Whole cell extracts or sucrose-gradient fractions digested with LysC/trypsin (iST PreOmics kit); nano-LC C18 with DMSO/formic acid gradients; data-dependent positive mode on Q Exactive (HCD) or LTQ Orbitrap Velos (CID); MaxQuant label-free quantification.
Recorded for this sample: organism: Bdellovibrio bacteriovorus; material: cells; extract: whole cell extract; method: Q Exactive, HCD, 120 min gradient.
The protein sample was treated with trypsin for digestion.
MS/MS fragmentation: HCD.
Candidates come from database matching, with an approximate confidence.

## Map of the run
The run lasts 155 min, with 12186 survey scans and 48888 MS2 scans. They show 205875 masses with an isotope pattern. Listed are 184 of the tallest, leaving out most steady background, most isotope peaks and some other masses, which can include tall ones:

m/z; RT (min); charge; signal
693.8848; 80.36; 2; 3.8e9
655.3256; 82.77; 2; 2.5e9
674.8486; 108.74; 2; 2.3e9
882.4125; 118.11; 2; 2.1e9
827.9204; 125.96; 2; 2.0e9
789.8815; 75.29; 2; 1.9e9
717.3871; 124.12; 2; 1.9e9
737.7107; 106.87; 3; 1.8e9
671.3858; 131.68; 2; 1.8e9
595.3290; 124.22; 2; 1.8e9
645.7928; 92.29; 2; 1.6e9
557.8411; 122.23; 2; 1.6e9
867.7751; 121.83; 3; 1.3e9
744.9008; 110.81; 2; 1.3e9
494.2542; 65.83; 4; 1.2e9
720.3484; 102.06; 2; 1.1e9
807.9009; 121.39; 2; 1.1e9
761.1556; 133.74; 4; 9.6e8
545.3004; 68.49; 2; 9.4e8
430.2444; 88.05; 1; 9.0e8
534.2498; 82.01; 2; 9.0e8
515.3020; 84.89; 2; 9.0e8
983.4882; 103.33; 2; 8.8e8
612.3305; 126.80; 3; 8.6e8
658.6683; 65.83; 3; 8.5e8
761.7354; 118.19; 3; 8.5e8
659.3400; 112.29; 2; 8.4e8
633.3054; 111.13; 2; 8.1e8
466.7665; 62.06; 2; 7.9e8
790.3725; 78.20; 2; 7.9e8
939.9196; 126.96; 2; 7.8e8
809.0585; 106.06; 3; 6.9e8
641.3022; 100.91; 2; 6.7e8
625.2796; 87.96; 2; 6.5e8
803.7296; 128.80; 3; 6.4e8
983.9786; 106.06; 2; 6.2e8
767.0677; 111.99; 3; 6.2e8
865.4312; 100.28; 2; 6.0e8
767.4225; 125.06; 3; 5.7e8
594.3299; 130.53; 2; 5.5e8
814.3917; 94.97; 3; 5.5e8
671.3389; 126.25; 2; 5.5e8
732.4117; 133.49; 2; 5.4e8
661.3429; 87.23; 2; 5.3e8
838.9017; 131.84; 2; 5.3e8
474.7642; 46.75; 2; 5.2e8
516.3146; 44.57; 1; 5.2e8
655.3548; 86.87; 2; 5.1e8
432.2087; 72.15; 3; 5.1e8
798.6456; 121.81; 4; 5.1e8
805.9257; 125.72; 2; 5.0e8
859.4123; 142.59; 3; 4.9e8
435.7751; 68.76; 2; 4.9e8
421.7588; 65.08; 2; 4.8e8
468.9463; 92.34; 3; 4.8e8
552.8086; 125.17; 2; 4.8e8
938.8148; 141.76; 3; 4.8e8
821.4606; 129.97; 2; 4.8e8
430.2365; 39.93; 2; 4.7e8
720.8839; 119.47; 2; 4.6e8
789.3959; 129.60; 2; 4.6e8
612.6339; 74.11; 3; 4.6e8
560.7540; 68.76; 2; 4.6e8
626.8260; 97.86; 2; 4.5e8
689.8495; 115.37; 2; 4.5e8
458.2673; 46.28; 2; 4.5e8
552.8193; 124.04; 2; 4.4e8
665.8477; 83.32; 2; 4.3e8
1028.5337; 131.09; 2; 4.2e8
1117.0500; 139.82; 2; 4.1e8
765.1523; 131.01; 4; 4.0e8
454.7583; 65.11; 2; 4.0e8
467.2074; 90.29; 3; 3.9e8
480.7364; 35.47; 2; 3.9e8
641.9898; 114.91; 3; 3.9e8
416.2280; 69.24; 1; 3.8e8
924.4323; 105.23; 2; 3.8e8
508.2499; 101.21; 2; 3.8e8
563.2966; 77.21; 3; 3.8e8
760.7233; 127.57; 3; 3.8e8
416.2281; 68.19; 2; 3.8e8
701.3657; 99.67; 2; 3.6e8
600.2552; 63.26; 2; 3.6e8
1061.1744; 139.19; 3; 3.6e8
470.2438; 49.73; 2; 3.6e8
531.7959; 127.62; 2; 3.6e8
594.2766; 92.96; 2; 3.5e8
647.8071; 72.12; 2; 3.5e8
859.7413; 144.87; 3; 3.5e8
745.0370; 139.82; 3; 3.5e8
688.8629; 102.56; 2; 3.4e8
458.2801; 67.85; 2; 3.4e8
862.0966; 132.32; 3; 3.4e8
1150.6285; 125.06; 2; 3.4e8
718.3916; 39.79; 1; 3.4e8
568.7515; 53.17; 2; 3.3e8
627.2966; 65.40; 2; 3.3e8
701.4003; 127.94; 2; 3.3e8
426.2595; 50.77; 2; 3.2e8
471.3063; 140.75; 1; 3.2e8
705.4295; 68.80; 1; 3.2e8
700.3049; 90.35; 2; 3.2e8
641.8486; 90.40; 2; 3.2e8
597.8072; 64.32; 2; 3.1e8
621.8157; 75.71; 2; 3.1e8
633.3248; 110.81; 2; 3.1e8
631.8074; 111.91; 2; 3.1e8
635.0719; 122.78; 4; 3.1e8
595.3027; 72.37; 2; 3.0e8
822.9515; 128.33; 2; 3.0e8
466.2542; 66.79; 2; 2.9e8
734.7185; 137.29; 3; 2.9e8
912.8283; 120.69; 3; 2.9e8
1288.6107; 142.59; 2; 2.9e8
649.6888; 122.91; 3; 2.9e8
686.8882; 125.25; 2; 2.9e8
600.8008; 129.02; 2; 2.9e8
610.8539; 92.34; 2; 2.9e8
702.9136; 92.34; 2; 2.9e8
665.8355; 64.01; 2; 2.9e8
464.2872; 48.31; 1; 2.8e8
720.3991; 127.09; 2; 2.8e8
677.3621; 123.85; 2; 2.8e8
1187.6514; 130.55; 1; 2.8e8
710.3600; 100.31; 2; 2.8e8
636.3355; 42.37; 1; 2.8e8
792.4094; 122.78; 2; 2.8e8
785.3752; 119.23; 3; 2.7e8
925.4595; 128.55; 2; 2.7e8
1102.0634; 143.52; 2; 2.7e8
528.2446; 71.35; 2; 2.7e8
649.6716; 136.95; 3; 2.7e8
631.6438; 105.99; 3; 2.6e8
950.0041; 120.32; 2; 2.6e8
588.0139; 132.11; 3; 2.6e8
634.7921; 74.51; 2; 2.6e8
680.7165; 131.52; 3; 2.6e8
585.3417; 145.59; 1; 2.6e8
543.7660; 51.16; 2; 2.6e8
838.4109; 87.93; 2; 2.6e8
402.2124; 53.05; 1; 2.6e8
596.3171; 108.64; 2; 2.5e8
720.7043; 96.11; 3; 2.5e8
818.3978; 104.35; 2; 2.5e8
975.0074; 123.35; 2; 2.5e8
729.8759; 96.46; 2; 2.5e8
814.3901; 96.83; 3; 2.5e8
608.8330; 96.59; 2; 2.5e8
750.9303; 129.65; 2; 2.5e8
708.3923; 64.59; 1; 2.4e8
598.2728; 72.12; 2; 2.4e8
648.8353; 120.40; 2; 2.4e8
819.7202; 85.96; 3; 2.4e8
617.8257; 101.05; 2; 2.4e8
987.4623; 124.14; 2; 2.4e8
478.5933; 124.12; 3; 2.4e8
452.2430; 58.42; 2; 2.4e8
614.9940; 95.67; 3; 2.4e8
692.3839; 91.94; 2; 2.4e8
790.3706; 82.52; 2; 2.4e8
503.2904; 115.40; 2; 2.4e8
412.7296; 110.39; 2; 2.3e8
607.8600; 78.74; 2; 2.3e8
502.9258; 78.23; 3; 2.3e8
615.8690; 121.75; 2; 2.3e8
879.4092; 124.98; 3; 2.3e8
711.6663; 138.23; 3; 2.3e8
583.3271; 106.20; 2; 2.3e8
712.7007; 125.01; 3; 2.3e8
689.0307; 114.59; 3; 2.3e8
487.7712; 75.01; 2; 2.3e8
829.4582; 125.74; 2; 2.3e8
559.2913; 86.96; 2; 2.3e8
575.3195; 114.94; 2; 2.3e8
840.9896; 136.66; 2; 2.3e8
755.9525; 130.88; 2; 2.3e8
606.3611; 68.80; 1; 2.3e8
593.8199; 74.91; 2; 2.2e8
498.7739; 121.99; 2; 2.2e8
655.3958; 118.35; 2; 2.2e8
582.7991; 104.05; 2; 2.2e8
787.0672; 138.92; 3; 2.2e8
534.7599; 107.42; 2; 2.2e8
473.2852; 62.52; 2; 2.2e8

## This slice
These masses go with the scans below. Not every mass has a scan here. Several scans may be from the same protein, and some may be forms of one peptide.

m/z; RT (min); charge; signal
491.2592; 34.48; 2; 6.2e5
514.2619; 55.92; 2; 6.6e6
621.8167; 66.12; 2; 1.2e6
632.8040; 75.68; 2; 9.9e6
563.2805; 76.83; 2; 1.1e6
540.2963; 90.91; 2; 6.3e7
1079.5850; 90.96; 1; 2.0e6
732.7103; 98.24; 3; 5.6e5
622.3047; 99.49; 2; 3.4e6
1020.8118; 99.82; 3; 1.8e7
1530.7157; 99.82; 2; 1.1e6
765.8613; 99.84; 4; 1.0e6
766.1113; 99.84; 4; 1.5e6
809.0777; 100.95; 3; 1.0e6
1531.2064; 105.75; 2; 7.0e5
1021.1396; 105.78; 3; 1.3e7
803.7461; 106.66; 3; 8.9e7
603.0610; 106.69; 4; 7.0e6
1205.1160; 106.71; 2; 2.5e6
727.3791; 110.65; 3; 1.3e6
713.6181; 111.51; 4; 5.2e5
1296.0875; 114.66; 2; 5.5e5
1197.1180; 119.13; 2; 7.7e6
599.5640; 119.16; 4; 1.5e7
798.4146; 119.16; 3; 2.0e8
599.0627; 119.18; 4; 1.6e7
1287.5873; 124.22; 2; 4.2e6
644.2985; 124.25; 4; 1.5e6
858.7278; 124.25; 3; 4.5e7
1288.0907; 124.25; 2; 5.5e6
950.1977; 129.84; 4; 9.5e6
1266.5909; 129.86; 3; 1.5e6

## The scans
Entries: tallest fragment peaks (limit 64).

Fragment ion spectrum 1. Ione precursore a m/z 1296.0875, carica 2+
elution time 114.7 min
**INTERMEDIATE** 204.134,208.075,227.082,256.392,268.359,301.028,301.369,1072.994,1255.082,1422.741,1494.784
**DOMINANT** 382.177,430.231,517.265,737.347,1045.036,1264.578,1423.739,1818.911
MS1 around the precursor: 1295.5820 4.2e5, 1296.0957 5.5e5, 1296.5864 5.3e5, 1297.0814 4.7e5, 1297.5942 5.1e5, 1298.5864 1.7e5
Explained peaks:
y2: 204.134
y4: 430.231
y5: 517.265
y7: 737.347
b3: 382.177
Proposed sequence: AFYAEYTAYHTM(+15.99)FGAIGYSPEGK picked at isotope +1
Confidence in the match: about even
Source protein: Fimbrial protein pilA (pilA, Q6MNG6), if the peptide is right

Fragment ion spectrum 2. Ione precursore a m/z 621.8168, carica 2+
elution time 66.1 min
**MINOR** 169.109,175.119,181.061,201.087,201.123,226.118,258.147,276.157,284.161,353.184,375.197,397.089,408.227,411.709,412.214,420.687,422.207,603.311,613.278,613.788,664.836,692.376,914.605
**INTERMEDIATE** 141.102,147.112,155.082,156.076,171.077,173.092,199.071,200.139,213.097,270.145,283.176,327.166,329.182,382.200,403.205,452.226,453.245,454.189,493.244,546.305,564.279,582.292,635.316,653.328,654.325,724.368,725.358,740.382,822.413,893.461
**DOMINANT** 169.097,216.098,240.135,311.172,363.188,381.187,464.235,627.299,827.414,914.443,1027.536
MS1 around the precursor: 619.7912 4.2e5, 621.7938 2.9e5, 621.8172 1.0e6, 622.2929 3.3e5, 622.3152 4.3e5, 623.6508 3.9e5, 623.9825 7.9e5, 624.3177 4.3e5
Explained peaks:
y1: 147.112
y2: 276.157
y3: 363.188
y4: 464.235
y5: 627.299
y6: 740.382
y7: 827.414
y8: 914.443
y9: 1027.536
b2: 216.098
b3: 329.182
y2-H2O: 258.147
b2-NH3: 199.071
b3-H2O: 311.172
int(LS): 201.123
Proposed sequence: TNLSSLYTSEK
Confidence in the match: almost certain
Source protein: Fimbrial protein pilA (pilA, Q6MNG6)

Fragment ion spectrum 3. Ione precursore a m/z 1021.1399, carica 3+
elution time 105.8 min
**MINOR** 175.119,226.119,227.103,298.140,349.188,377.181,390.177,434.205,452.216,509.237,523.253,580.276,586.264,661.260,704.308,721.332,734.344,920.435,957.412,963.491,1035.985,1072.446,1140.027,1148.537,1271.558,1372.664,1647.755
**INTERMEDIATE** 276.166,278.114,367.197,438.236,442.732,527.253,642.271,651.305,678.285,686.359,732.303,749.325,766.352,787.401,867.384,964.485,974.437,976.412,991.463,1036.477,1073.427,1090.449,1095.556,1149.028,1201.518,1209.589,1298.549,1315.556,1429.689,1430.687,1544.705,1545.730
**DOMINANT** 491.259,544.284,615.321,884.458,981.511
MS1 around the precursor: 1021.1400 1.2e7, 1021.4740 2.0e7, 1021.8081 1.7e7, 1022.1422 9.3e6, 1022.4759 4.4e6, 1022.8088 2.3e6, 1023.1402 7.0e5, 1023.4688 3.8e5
Explained peaks:
y1: 175.119
y2: 276.166
y5: 544.284
y6: 615.321
y7: 686.359
y8: 787.401
y9: 884.458
y9++: 442.732
y10: 981.511
y10++: 491.259
y11: 1095.556
y12: 1209.589
y13: 1372.664
y14: 1429.689
y15: 1544.705
y21++: 1035.985
y24++: 1148.537
b2: 278.114
b3: 377.181
b4: 434.205
b7: 766.352
b10: 991.463
y5-NH3: 527.253
y10-NH3: 964.485
y24-NH3++: 1140.027
b6-NH3: 678.285
b7-NH3: 749.325
b10-NH3: 974.437
b13-NH3: 1271.558
a3: 349.188
int(APG): 226.119
int(PE): 227.103
int(APE): 298.140
int(PPTA): 367.197
int(GFNA): 390.177
int(PPTAA): 438.236
int(PGAPE): 452.216
int(PGAPEA): 523.253
y14 M+1: 1430.687
Proposed sequence: YNVGFNAPGAPEAGATN(+0.98)GYNNPPTAAPGNTR
Confidence in the match: highly likely
Source protein: Fimbrial protein pilA (pilA, Q6MNG6)

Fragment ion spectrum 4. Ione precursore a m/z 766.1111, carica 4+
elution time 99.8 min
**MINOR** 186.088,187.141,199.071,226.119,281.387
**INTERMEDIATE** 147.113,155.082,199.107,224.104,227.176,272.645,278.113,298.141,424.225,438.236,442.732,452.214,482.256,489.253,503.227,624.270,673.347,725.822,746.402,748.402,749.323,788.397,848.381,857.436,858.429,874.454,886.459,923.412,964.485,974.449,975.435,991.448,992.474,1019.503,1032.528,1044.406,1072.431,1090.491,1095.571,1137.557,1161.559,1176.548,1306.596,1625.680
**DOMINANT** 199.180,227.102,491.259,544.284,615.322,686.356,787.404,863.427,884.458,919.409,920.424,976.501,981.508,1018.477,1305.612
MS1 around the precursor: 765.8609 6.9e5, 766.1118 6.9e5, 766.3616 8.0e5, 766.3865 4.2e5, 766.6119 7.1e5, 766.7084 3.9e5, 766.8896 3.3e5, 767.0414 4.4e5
Explained peaks:
y5: 544.284
y5++: 272.645
y6: 615.322
y7: 686.356
y8: 787.404
y9: 884.458
y9++: 442.732
y10: 981.508
y10++: 491.259
b2: 278.113
b9: 920.424
y10-NH3: 964.485
y10-H2O++: 482.256
b7-NH3: 749.323
int(PG): 155.082
int(NA): 186.088
int(PT): 199.107
int(APG): 226.119
int(PE): 227.102
int(APE): 298.141
int(PPTAA): 438.236
int(PGAPE): 452.214
Proposed sequence: YNVGFNAPGAPEAGATNGYNNPPTAAPGNTR picked at isotope +1
Confidence in the match: highly likely
Other candidates: YNVGFNAPGAPEAGATN(+0.98)GYNNPPTAAPGNTR - less likely
The 1 Da shift has two readings: isotope or deamidation.
Source protein: Fimbrial protein pilA (pilA, Q6MNG6)

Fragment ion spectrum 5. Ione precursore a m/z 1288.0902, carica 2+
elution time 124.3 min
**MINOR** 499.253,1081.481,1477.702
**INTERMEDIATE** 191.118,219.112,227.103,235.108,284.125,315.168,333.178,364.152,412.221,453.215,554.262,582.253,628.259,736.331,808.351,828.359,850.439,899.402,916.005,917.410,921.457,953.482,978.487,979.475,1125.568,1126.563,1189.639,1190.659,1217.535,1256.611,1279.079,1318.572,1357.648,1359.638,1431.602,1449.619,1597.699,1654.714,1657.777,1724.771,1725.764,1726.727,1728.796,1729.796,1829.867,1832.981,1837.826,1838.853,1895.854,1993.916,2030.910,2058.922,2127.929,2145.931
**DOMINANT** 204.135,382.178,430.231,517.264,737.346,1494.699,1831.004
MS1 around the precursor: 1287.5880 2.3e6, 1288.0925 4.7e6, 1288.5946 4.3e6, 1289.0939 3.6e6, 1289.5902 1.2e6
Explained peaks:
y2: 204.135
y3: 333.178
y4: 430.231
y5: 517.264
y7: 737.346
y8: 850.439
y9: 921.457
y10: 978.487
y11: 1125.568
y12: 1256.611
y13: 1357.648
y14: 1494.699
y15: 1657.777
y16: 1728.796
y17: 1829.867
b2: 219.112
b3: 382.178
b4: 453.215
b5: 582.253
b8: 917.410
b10: 1217.535
b11: 1318.572
b12: 1449.619
b15: 1724.771
b16: 1837.826
y3-H2O: 315.168
y4-H2O: 412.221
y5-H2O: 499.253
y14-NH3: 1477.702
b7-H2O: 828.359
b8-H2O: 899.402
b12-H2O: 1431.602
a2: 191.118
a5: 554.262
precursor-NH3++: 1279.079
int(PE): 227.103
int(YA): 235.108
int(PEG): 284.125
int(YAE): 364.152
y11 M+1: 1126.563
b15 M+1: 1725.764
y16 M+1: 1729.796
Proposed sequence: AFYAEYTAYHTMFGAIGYSPEGK picked at isotope +1
Confidence in the match: almost certain
Source protein: Fimbrial protein pilA (pilA, Q6MNG6)

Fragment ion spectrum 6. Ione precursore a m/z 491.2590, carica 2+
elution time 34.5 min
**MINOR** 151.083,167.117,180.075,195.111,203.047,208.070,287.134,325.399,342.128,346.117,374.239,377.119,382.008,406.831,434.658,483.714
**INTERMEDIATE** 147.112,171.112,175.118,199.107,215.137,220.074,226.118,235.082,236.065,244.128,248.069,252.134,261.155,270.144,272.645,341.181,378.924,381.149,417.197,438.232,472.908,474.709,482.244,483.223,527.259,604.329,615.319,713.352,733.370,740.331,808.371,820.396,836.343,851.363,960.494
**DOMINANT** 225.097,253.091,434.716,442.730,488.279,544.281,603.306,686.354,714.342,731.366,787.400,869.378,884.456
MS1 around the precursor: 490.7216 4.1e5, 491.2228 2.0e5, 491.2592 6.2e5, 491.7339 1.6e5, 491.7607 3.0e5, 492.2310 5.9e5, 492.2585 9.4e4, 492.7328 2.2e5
Compared with scan 3, the neutral mass is about 2079.89 Da lighter. The peaks in common include that scan's y1, y5, y6, y7, y8, y9 and y9++.
Explained peaks:
y1: 175.118
y5: 544.281
y5++: 272.645
y6: 615.319
y7: 686.354
y8: 787.400
y9: 884.456
y9++: 442.730
b2: 195.111
b5: 438.232
y5-NH3: 527.259
a2: 167.117
int(APG): 226.118
int(TAA): 244.128
int(PTA-H2O): 252.134
int(PTA): 270.144
int(PTAA): 341.181
Proposed sequence: PPTAAPGNTR
Confidence in the match: almost certain
Source protein: Fimbrial protein pilA (pilA, Q6MNG6)

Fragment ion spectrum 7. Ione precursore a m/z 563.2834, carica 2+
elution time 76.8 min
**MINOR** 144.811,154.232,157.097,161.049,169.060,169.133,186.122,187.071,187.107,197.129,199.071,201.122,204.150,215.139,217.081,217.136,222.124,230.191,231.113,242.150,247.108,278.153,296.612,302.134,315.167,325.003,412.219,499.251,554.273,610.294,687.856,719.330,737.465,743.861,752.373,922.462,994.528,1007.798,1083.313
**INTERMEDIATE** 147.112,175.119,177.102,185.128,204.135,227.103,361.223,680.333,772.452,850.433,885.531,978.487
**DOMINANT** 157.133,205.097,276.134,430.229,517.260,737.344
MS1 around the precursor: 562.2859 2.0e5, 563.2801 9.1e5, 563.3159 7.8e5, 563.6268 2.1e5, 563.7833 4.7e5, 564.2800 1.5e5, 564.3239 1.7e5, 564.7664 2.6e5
Explained peaks:
y1: 147.112
y2: 204.135
y4: 430.229
y5: 517.260
y7: 737.344
y8: 850.433
y10: 978.487
b2: 205.097
b3: 276.134
y2-H2O: 186.122
y2-NH3: 187.107
y3-H2O: 315.167
y4-H2O: 412.219
y5-H2O: 499.251
y7-H2O: 719.330
a2: 177.102
precursor-H2O++: 554.273
int(AI-CO): 157.133
int(EG-H2O): 169.060
int(AI): 185.128
int(EG): 187.071
int(PE): 227.103
int(GAI): 242.150
Proposed sequence: FGAIGYSPEGK
Confidence in the match: almost certain
Source protein: Fimbrial protein pilA (pilA, Q6MNG6)

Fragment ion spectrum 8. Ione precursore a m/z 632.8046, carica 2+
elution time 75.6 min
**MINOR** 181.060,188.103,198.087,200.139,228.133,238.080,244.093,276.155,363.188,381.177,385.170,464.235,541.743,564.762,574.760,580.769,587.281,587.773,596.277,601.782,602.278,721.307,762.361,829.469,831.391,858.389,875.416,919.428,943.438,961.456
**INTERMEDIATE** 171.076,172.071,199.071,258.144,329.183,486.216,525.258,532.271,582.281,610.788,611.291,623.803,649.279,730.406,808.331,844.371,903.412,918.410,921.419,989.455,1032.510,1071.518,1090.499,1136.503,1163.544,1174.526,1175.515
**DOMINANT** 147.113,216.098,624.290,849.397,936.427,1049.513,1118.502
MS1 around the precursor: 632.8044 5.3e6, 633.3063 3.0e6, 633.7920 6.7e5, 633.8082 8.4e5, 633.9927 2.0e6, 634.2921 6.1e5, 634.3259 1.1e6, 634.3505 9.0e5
Explained peaks: nothing assigned
Proposed sequence: not identified

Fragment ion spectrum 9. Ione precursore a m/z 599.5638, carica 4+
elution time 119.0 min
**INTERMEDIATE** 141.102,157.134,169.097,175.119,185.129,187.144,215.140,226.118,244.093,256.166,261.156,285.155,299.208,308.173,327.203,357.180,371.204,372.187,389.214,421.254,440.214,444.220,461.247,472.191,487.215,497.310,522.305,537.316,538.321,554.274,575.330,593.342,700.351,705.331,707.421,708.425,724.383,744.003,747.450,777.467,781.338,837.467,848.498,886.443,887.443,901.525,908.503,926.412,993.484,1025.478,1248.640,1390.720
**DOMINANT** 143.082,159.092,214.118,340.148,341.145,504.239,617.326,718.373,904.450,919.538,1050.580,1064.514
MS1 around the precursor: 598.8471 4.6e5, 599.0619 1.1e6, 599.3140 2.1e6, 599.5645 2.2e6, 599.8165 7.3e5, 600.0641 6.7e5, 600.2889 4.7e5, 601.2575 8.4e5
Explained peaks:
y2: 261.156
y3: 389.214
y4: 504.239
y5: 617.326
y6: 718.373
y7: 904.450
b2: 143.082
b3: 214.118
b4: 327.203
b6: 497.310
b8: 747.450
b9: 848.498
b10: 919.538
b11: 1050.580
b15: 1390.720
y3-H2O: 371.204
y3-NH3: 372.187
y4-NH3: 487.215
y7-H2O: 886.443
y7-NH3++: 444.220
b10-H2O: 901.525
a4: 299.208
int(PA-CO): 141.102
int(AI-CO): 157.134
int(PA): 169.097
int(AI): 185.129
int(TI-CO): 187.144
int(TI): 215.140
int(PAG): 226.118
int(DQ): 244.093
int(AAI): 256.166
int(PAGD): 341.145
int(IDQ): 357.180
int(AVIH): 421.254
int(PAGDV): 440.214
Imm-W: 159.092
y7-H2O M+1: 887.443
Proposed sequence: AAAIAVIHTAMPAGDVWTIDQNK picked at isotope +2
Confidence in the match: almost certain
Source protein: Fimbrial protein pilA (pilA, Q6MNG6)

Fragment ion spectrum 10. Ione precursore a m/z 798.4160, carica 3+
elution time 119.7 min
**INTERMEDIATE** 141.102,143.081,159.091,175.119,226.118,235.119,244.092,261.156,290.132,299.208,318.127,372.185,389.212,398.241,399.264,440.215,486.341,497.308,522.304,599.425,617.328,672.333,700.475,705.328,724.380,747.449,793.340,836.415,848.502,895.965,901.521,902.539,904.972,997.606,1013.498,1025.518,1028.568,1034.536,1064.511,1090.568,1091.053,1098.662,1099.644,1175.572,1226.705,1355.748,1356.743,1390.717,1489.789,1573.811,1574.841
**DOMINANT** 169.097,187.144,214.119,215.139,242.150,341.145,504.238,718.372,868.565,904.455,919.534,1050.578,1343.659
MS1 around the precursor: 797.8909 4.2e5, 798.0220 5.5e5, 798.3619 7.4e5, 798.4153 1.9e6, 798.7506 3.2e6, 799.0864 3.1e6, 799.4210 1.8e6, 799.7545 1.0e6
Explained peaks:
y2: 261.156
y3: 389.212
y4: 504.238
y5: 617.328
y6: 718.372
y7: 904.455
y10: 1175.572
y12: 1343.659
y12++: 672.333
y20++: 1090.568
b2: 143.081
b3: 214.119
b5: 398.241
b6: 497.308
b8: 747.449
b9: 848.502
b10: 919.534
b11: 1050.578
b15: 1390.717
b16: 1489.789
y3-NH3: 372.185
y19-NH3++: 1025.518
b10-H2O: 901.521
int(PA-CO): 141.102
int(PA): 169.097
int(TI-CO): 187.144
int(TI): 215.139
int(PAG): 226.118
int(DQ): 244.092
int(PAGD): 341.145
int(PAGDV): 440.215
Imm-W: 159.091
Proposed sequence: AAAIAVIHTAMPAGDVWTIDQNK
Confidence in the match: almost certain
Source protein: Fimbrial protein pilA (pilA, Q6MNG6)

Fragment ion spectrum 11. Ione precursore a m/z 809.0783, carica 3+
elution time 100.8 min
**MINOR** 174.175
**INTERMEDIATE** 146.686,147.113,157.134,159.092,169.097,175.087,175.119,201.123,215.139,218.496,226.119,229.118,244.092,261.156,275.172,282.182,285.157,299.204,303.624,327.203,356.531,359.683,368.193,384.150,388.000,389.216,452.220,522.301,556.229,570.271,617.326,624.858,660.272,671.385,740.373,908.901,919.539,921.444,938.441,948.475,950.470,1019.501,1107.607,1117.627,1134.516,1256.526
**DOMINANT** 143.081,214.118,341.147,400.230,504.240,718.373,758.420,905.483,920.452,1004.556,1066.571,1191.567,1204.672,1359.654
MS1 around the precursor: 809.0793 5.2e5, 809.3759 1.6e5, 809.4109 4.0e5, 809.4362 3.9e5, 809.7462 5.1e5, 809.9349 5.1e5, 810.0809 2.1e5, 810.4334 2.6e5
Relative to scan 10, this peptide measures about 31.99 Da heavier. Shared peaks include scan 10's b2, b3, b10, y2, y3, y4, y5 and y6.
Explained peaks:
y1: 147.113
y2: 261.156
y3: 389.216
y4: 504.240
y5: 617.326
y6: 718.373
y7: 920.452
y10: 1191.567
y12: 1359.654
b2: 143.081
b3: 214.118
b4: 327.203
b10: 919.539
b11: 1066.571
y7-NH3++: 452.220
int(PAG): 226.119
int(AGD): 244.092
int(PAGD): 341.147
Imm-W: 159.092
Proposed sequence: AAAIAVIHTAM(+15.99)PAGDVW(+15.99)TIDQNK
Confidence in the match: highly likely
Source protein: Fimbrial protein pilA (pilA, Q6MNG6)

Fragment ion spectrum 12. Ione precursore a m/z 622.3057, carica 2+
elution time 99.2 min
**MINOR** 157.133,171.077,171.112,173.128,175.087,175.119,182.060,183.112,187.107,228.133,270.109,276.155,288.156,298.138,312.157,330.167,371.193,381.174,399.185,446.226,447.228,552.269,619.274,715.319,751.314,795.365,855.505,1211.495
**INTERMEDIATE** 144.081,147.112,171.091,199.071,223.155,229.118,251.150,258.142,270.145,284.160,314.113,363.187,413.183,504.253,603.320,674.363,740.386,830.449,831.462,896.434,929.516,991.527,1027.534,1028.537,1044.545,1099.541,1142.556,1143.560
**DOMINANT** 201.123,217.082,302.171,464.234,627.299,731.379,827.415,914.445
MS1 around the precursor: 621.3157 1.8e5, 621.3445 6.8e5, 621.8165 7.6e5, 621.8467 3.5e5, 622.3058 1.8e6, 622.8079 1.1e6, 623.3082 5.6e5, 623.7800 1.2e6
Compared with scan 2, this peptide measures about 0.98 Da heavier. Recurring here: scan 2's y2, y3, y4, y5, y6, y7, y8 and y9. Shifted by that mass: that scan's b2 to 217.082, b3 to 330.167.
Explained peaks:
y1: 147.112
y2: 276.155
y3: 363.187
y4: 464.234
y5: 627.299
y6: 740.386
y7: 827.415
y8: 914.445
y9: 1027.534
y10: 1142.556
b2: 217.082
b3: 330.167
y2-H2O: 258.142
y4-H2O: 446.226
y8-H2O: 896.434
b2-H2O: 199.071
b3-H2O: 312.157
b4-H2O: 399.185
a3: 302.171
int(LS-CO): 173.128
int(LS-H2O): 183.112
int(LS): 201.123
int(N(+0.98)L): 229.118
int(LSS-H2O): 270.145
int(LSS): 288.156
y9 M+1: 1028.537
y10 M+1: 1143.560
Proposed sequence: TN(+0.98)LSSLYTSEK
Confidence in the match: almost certain
Source protein: Fimbrial protein pilA (pilA, Q6MNG6)

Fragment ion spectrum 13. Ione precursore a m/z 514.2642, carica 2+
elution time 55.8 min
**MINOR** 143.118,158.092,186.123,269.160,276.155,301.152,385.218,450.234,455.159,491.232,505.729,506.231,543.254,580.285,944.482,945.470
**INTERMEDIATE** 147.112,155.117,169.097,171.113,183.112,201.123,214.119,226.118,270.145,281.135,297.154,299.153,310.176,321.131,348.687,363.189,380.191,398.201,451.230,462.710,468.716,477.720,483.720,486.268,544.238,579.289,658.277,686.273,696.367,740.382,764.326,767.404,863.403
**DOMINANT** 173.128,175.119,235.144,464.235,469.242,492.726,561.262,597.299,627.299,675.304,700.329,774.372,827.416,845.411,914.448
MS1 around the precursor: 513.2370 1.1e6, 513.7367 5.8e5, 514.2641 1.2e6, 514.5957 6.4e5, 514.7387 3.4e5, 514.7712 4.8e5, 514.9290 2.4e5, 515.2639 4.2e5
Compared with scan 2, this peptide measures about 215.11 Da lighter. Shared peaks include that scan's y1, y2, y3, y4, y5, y6, y7 and y8.
Explained peaks:
y1: 147.112
y2: 276.155
y3: 363.189
y4: 464.235
y5: 627.299
y6: 740.382
y7: 827.416
y8: 914.448
b2: 201.123
b2-H2O: 183.112
b3-H2O: 270.145
a2: 173.128
Proposed sequence: LSSLYTSEK
Confidence in the match: highly likely
Other candidates: LSSIYTSEK - less likely
Leucine and isoleucine cannot be told apart here.
Source protein: Fimbrial protein pilA (pilA, Q6MNG6)

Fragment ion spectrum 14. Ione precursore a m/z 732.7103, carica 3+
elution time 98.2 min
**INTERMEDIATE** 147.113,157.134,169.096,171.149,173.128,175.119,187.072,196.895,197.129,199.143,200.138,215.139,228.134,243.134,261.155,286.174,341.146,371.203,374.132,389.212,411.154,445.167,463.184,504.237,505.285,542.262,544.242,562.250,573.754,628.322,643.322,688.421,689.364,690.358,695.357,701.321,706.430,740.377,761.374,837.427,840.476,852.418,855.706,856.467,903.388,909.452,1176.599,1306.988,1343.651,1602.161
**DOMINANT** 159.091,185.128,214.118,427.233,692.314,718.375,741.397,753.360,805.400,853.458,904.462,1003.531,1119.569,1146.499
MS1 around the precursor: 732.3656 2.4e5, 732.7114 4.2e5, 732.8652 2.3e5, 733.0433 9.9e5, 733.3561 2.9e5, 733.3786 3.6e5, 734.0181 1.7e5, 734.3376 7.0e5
Compared with scan 11, this peptide measures about 229.10 Da lighter. The peaks in common include that scan's y1, y2, y3, y4 and y6.
Explained peaks:
y1: 147.113
y2: 261.155
y3: 389.212
y4: 504.237
y6: 718.375
y7: 904.462
y8: 1003.531
y12: 1343.651
b2: 185.128
b7: 706.430
b8: 853.458
b8++: 427.233
y3-H2O: 371.203
b7-H2O: 688.421
a2: 157.134
int(PAGD): 341.146
Imm-W: 159.091
Proposed sequence: IAVIHTAM(+15.99)PAGDVWTIDQNK
Confidence in the match: almost certain
Source protein: Fimbrial protein pilA (pilA, Q6MNG6)

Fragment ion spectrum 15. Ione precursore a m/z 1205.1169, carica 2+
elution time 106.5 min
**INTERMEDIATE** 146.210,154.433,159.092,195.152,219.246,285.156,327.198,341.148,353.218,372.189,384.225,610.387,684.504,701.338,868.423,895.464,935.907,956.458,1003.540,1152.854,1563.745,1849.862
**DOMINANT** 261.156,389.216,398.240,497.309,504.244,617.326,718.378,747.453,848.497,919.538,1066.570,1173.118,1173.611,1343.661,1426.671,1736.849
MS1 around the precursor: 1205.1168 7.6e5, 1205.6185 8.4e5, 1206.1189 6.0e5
Against scan 11, this peptide measures about 15.99 Da lighter. The peaks in common include that scan's b4, b10, b11, y2, y3, y4, y5 and y6. Shifted by that mass: that scan's y12 to 1343.661.
Explained peaks:
y2: 261.156
y3: 389.216
y4: 504.244
y5: 617.326
y6: 718.378
y8: 1003.540
y12: 1343.661
b4: 327.198
b5: 398.240
b6: 497.309
b7: 610.387
b8: 747.453
b9: 848.497
b10: 919.538
b11: 1066.570
y3-NH3: 372.189
y6-NH3: 701.338
precursor-CH4SO++: 1173.118
int(PAGD): 341.148
Imm-W: 159.092
Proposed sequence: AAAIAVIHTAM(+15.99)PAGDVWTIDQNK
Confidence in the match: almost certain
Source protein: Fimbrial protein pilA (pilA, Q6MNG6)

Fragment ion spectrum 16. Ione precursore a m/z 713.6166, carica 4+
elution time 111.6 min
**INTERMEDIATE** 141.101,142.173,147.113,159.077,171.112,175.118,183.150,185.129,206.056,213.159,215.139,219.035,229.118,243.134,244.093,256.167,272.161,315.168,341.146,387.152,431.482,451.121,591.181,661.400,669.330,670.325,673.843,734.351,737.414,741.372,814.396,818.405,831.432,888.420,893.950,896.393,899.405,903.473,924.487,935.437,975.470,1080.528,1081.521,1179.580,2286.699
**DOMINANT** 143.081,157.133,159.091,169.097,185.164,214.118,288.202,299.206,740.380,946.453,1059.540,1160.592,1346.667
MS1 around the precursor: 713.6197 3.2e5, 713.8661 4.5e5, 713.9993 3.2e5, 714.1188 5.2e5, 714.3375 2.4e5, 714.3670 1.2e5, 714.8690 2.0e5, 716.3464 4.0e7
Explained peaks:
y1: 175.118
y2: 288.202
y6: 831.432
y7: 946.453
y8: 1059.540
y9: 1160.592
y10: 1346.667
y10++: 673.843
b2: 143.081
b3: 214.118
y6-NH3: 814.396
int(PA-CO): 141.101
int(AI-CO): 157.133
int(PA): 169.097
int(AV): 171.112
int(AI): 185.129
int(VI-CO): 185.164
int(VI): 213.159
int(TI): 215.139
int(ID): 229.118
int(DQ): 244.093
int(AAI): 256.167
int(PAGD): 341.146
Imm-W: 159.091
Proposed sequence: AAAIAVIHTAM(+15.99)PAGDVWTIDQNK(+58.01)DLR
Confidence in the match: less likely
Source protein: Fimbrial protein pilA (pilA, Q6MNG6), if the peptide is right

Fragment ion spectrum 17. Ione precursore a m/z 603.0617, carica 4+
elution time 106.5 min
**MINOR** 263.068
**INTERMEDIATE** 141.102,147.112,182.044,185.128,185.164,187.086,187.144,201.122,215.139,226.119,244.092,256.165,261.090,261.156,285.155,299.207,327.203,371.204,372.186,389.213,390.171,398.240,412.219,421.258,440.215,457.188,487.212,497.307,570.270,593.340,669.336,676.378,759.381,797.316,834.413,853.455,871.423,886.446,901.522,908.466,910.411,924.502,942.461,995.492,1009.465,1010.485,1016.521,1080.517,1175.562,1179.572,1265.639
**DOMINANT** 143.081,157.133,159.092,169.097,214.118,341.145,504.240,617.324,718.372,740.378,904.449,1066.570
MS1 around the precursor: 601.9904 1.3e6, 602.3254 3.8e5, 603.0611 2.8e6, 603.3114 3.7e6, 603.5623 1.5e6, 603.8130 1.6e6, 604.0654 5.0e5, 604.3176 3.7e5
The same neutral mass as scan 15, at another charge and at about the same time. The peaks in common include that scan's b5, b6, b11, y2, y3, y4, y5 and y6.
Explained peaks:
y1: 147.112
y2: 261.156
y3: 389.213
y4: 504.240
y5: 617.324
y6: 718.372
y7: 904.449
y10: 1175.562
b2: 143.081
b3: 214.118
b4: 327.203
b5: 398.240
b6: 497.307
b11: 1066.570
y3-H2O: 371.204
y3-NH3: 372.186
y4-NH3: 487.212
y7-H2O: 886.446
b10-H2O: 901.522
a4: 299.207
int(PA-CO): 141.102
int(AI-CO): 157.133
int(PA): 169.097
int(AI): 185.128
int(TI-CO): 187.144
int(TI): 215.139
int(PAG): 226.119
int(DQ): 244.092
int(AAI): 256.165
int(PAGD): 341.145
int(AVIH): 421.258
int(PAGDV): 440.215
int(HTAM(+15.99)): 457.188
Imm-W: 159.092
Proposed sequence: AAAIAVIHTAM(+15.99)PAGDVWTIDQNK
Confidence in the match: almost certain
Source protein: Fimbrial protein pilA (pilA, Q6MNG6)

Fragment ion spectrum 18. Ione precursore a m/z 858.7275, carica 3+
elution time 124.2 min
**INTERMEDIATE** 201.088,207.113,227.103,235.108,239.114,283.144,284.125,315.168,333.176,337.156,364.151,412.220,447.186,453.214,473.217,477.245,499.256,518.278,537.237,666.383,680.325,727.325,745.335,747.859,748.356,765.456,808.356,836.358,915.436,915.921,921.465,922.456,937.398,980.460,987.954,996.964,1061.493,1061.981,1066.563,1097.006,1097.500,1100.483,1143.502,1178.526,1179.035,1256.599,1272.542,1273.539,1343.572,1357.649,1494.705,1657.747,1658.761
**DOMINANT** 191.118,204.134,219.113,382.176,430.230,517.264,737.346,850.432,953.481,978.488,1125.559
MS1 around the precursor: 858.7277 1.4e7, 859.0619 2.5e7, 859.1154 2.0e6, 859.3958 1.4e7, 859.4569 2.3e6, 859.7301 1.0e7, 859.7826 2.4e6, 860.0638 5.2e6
Relative to scan 7, this peptide measures about 1448.61 Da heavier. The peaks in common include scan 7's y2, y4, y5, y7, y8 and y10.
Explained peaks:
y2: 204.134
y3: 333.176
y4: 430.230
y5: 517.264
y6: 680.325
y7: 737.346
y8: 850.432
y9: 921.465
y10: 978.488
y11: 1125.559
y12: 1256.599
y13: 1357.649
y14: 1494.705
y14++: 747.859
y17++: 915.436
y18++: 996.964
y19++: 1061.493
y20++: 1097.006
y21++: 1178.526
b2: 219.113
b3: 382.176
b4: 453.214
y3-H2O: 315.168
y4-H2O: 412.220
y5-H2O: 499.256
y18-H2O++: 987.954
a2: 191.118
int(AE): 201.088
int(YA-CO): 207.113
int(PE): 227.103
int(YA): 235.108
int(HT): 239.114
int(PEG): 284.125
int(YAE): 364.151
int(TAYH): 473.217
y14++ M+1: 748.356
y20++ M+1: 1097.500
y21++ M+1: 1179.035
Proposed sequence: AFYAEYTAYHTMFGAIGYSPEGK
Confidence in the match: almost certain
Source protein: Fimbrial protein pilA (pilA, Q6MNG6)

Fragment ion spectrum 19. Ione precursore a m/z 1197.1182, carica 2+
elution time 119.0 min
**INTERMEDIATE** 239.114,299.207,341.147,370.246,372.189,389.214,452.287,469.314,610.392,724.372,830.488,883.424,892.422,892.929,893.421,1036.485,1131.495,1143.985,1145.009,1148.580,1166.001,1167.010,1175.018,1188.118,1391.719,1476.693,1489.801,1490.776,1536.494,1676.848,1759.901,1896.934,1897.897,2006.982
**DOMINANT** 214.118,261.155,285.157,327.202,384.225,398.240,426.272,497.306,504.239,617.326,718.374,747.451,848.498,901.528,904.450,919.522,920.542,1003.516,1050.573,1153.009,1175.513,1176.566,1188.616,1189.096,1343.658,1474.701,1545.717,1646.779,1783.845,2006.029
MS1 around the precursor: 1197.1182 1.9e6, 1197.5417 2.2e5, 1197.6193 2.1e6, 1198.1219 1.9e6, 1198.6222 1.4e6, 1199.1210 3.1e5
Same neutral mass as scan 10, at another charge. Shared peaks include scan 10's b11, y2, y3, y4, y5, y6, y7 and y12.
Explained peaks:
y2: 261.155
y3: 389.214
y4: 504.239
y5: 617.326
y6: 718.374
y7: 904.450
y8: 1003.516
y12: 1343.658
y13: 1474.701
y14: 1545.717
y15: 1646.779
y16: 1783.845
y16++: 892.422
y17: 1896.934
b3: 214.118
b4: 327.202
b5: 398.240
b6: 497.306
b7: 610.392
b8: 747.451
b9: 848.498
b11: 1050.573
y3-NH3: 372.189
y16-H2O++: 883.424
b9-H2O: 830.488
b10-H2O: 901.528
a4: 299.207
a5: 370.246
a6: 469.314
precursor-H2O++: 1188.118
precursor-NH3++: 1188.616
int(HT): 239.114
int(PAGD): 341.147
y16++ M+1: 892.929
Proposed sequence: AAAIAVIHTAMPAGDVWTIDQNK
Confidence in the match: almost certain
Source protein: Fimbrial protein pilA (pilA, Q6MNG6)

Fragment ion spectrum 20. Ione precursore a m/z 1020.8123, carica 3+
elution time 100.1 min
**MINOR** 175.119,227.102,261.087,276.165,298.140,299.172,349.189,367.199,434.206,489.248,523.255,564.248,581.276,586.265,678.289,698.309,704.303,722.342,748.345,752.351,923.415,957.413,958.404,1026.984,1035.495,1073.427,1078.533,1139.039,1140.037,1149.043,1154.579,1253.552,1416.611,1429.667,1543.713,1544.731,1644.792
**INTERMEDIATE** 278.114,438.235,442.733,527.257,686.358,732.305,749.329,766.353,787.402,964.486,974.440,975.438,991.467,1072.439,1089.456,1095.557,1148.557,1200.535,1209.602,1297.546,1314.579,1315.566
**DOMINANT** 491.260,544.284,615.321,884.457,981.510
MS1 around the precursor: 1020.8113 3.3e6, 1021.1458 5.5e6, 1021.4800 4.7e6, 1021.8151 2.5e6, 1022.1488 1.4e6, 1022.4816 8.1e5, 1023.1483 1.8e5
Relative to scan 3, this peptide measures about 0.98 Da lighter. Shared peaks include that scan's y8, y9, y9++, y10, y10++, y11, y12 and y14. Shifted by that mass, divided by the ion's charge: scan 3's y15 to 1543.713, y21++ to 1035.495.
Explained peaks:
y1: 175.119
y2: 276.165
y5: 544.284
y6: 615.321
y7: 686.358
y8: 787.402
y9: 884.457
y9++: 442.733
y10: 981.510
y10++: 491.260
y11: 1095.557
y12: 1209.602
y14: 1429.667
y15: 1543.713
y16: 1644.792
y21++: 1035.495
b2: 278.114
b4: 434.206
b5: 581.276
b7: 766.353
b10: 991.467
y5-NH3: 527.257
y10-NH3: 964.486
y11-NH3: 1078.533
y21-NH3++: 1026.984
y24-H2O++: 1139.039
b2-NH3: 261.087
b5-NH3: 564.248
b6-NH3: 678.289
b7-H2O: 748.345
b7-NH3: 749.329
b10-NH3: 974.440
b12-NH3: 1200.535
a3: 349.189
int(PE): 227.102
int(APE): 298.140
int(PPTA): 367.199
int(PPTAA): 438.235
int(PGAPEA): 523.255
b10-NH3 M+1: 975.438
Proposed sequence: YNVGFNAPGAPEAGATNGYNNPPTAAPGNTR
Confidence in the match: almost certain
Source protein: Fimbrial protein pilA (pilA, Q6MNG6)

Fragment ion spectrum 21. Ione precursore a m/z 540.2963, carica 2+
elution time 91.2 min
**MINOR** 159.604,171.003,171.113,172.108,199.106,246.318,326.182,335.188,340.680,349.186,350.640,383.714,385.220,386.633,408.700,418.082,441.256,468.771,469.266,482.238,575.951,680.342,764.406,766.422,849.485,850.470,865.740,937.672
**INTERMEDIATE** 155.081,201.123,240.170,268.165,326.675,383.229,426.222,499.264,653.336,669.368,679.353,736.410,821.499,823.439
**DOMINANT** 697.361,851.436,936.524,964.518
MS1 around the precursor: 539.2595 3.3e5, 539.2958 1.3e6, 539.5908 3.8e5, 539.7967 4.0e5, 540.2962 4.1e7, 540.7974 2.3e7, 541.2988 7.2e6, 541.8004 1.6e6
Explained peaks:
y4: 383.229
b3: 385.220
b4: 499.264
b6: 697.361
b6++: 349.186
b8: 851.436
b8++: 426.222
b9: 964.518
y3-H2O: 268.165
b4-NH3: 482.238
b6-H2O: 679.353
b6-NH3: 680.342
a2: 201.123
a6: 669.368
a8: 823.439
a9: 936.524
int(PG): 155.081
int(GI): 171.113
int(PT): 199.106
Proposed sequence: DLRNPTPGIP
Confidence in the match: almost certain
Source protein: Fimbrial protein pilA (pilA, Q6MNG6)

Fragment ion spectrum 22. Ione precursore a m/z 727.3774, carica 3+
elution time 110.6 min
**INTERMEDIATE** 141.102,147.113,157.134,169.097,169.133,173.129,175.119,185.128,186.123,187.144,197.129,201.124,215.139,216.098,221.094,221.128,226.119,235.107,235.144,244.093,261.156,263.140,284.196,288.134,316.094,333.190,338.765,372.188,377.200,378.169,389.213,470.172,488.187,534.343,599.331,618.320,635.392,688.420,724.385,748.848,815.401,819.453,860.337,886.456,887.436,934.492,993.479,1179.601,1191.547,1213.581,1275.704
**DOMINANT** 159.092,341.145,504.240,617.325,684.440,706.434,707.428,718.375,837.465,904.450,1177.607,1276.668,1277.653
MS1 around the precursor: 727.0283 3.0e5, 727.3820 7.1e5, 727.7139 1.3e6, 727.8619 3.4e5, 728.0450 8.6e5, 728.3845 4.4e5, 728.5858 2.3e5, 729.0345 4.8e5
Against scan 14, this peptide measures about 16.00 Da lighter. The peaks in common include that scan's b2, b7, y1, y2, y3, y4, y6 and y7. Moved by the same mass: scan 14's b8 to 837.465.
Explained peaks:
y1: 147.113
y2: 261.156
y3: 389.213
y4: 504.240
y5: 617.325
y6: 718.375
y7: 904.450
b2: 185.128
b3: 284.196
b5: 534.343
b6: 635.392
b7: 706.434
b8: 837.465
b12: 1177.607
b13: 1276.668
y3-NH3: 372.188
y7-NH3: 887.436
b7-H2O: 688.420
b8-H2O: 819.453
a2: 157.134
int(PA-CO): 141.102
int(PA): 169.097
int(TI-CO): 187.144
int(TI-H2O): 197.129
int(TI): 215.139
int(DQ-CO): 216.098
int(PAG): 226.119
int(DQ): 244.093
int(WT): 288.134
int(PAGD): 341.145
Imm-W: 159.092
Proposed sequence: IAVIHTAMPAGDVWTIDQNK
Confidence in the match: almost certain
Source protein: Fimbrial protein pilA (pilA, Q6MNG6)

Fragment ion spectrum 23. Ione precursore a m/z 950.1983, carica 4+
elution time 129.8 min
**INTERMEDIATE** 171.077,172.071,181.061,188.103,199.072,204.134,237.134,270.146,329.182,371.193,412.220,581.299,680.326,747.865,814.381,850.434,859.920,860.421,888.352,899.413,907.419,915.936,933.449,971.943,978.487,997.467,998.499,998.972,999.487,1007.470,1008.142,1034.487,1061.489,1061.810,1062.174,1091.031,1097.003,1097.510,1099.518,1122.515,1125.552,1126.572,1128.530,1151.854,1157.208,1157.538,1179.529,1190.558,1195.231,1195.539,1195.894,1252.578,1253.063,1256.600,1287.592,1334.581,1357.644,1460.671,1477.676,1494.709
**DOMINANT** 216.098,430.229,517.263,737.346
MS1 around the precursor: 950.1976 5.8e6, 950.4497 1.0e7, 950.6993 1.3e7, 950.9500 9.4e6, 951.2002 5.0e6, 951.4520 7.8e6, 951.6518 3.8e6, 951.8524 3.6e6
Compared with scan 18, this peptide measures about 1223.60 Da heavier. The peaks in common include scan 18's y10, y11, y12, y13, y14, y14++, y19++ and y20++.
Explained peaks:
y2: 204.134
y4: 430.229
y5: 517.263
y6: 680.326
y7: 737.346
y8: 850.434
y10: 978.487
y11: 1125.552
y12: 1256.600
y13: 1357.644
y14: 1494.709
y14++: 747.865
y19++: 1061.489
y20++: 1097.003
y23++: 1287.592
y31+++: 1157.208
b2: 216.098
b3: 329.182
b21+++: 814.381
y4-H2O: 412.220
y14-NH3: 1477.676
b2-NH3: 199.072
a2: 188.103
y20++ M+1: 1097.510
y31+++ M+1: 1157.538
Proposed sequence: TNLSSLYTSEKAFYAEYTAYHTMFGAIGYSPEGK
Confidence in the match: highly likely
Source protein: Fimbrial protein pilA (pilA, Q6MNG6)

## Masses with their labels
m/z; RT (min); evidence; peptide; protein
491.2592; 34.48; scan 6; PPTAAPGNTR; pilA
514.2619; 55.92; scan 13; LSSLYTSEK; pilA
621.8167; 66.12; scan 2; TNLSSLYTSEK; pilA
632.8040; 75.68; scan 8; unknown; -
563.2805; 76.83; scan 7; FGAIGYSPEGK; pilA
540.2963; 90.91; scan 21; DLRNPTPGIP; pilA
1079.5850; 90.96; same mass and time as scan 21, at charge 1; DLRNPTPGIP; pilA
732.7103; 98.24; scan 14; IAVIHTAM(+15.99)PAGDVWTIDQNK; pilA
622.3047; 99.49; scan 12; TN(+0.98)LSSLYTSEK; pilA
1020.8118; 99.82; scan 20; YNVGFNAPGAPEAGATNGYNNPPTAAPGNTR; pilA
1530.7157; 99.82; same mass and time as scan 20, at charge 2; YNVGFNAPGAPEAGATNGYNNPPTAAPGNTR; pilA
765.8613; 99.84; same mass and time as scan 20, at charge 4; YNVGFNAPGAPEAGATNGYNNPPTAAPGNTR; pilA
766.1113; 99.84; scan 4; YNVGFNAPGAPEAGATNGYNNPPTAAPGNTR picked at isotope +1; pilA
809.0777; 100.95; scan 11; AAAIAVIHTAM(+15.99)PAGDVW(+15.99)TIDQNK; pilA
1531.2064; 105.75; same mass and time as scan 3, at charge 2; YNVGFNAPGAPEAGATN(+0.98)GYNNPPTAAPGNTR; pilA
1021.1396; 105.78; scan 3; YNVGFNAPGAPEAGATN(+0.98)GYNNPPTAAPGNTR; pilA
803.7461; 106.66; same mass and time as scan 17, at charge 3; AAAIAVIHTAM(+15.99)PAGDVWTIDQNK; pilA
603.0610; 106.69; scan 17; AAAIAVIHTAM(+15.99)PAGDVWTIDQNK; pilA
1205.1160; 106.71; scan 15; AAAIAVIHTAM(+15.99)PAGDVWTIDQNK; pilA
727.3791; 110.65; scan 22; IAVIHTAMPAGDVWTIDQNK; pilA
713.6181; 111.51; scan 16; AAAIAVIHTAM(+15.99)PAGDVWTIDQNK(+58.01)DLR (only a guess); pilA, if the peptide is right
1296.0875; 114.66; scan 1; AFYAEYTAYHTM(+15.99)FGAIGYSPEGK picked at isotope +1 (uncertain); pilA, if the peptide is right
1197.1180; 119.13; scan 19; AAAIAVIHTAMPAGDVWTIDQNK; pilA
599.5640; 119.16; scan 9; AAAIAVIHTAMPAGDVWTIDQNK picked at isotope +2; pilA
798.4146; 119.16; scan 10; AAAIAVIHTAMPAGDVWTIDQNK; pilA
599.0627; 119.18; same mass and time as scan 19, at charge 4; AAAIAVIHTAMPAGDVWTIDQNK; pilA
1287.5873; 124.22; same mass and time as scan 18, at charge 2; AFYAEYTAYHTMFGAIGYSPEGK; pilA
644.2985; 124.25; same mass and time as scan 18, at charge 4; AFYAEYTAYHTMFGAIGYSPEGK; pilA
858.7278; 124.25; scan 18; AFYAEYTAYHTMFGAIGYSPEGK; pilA
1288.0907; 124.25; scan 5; AFYAEYTAYHTMFGAIGYSPEGK picked at isotope +1; pilA
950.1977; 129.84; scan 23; TNLSSLYTSEKAFYAEYTAYHTMFGAIGYSPEGK; pilA
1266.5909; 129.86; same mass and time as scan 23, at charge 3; TNLSSLYTSEKAFYAEYTAYHTMFGAIGYSPEGK; pilA

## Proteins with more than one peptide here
- Scans 2, 3, 4, 5, 6, 7, 9, 10, 11, 12, 13, 14, 15, 17, 18, 19, 20, 21, 22 and 23: 10 peptides of Fimbrial protein pilA (pilA, Q6MNG6). These scans cover residues 49-82, 85-115 and 158-190 of its 190 residues. Scans 1 and 16 may belong here too.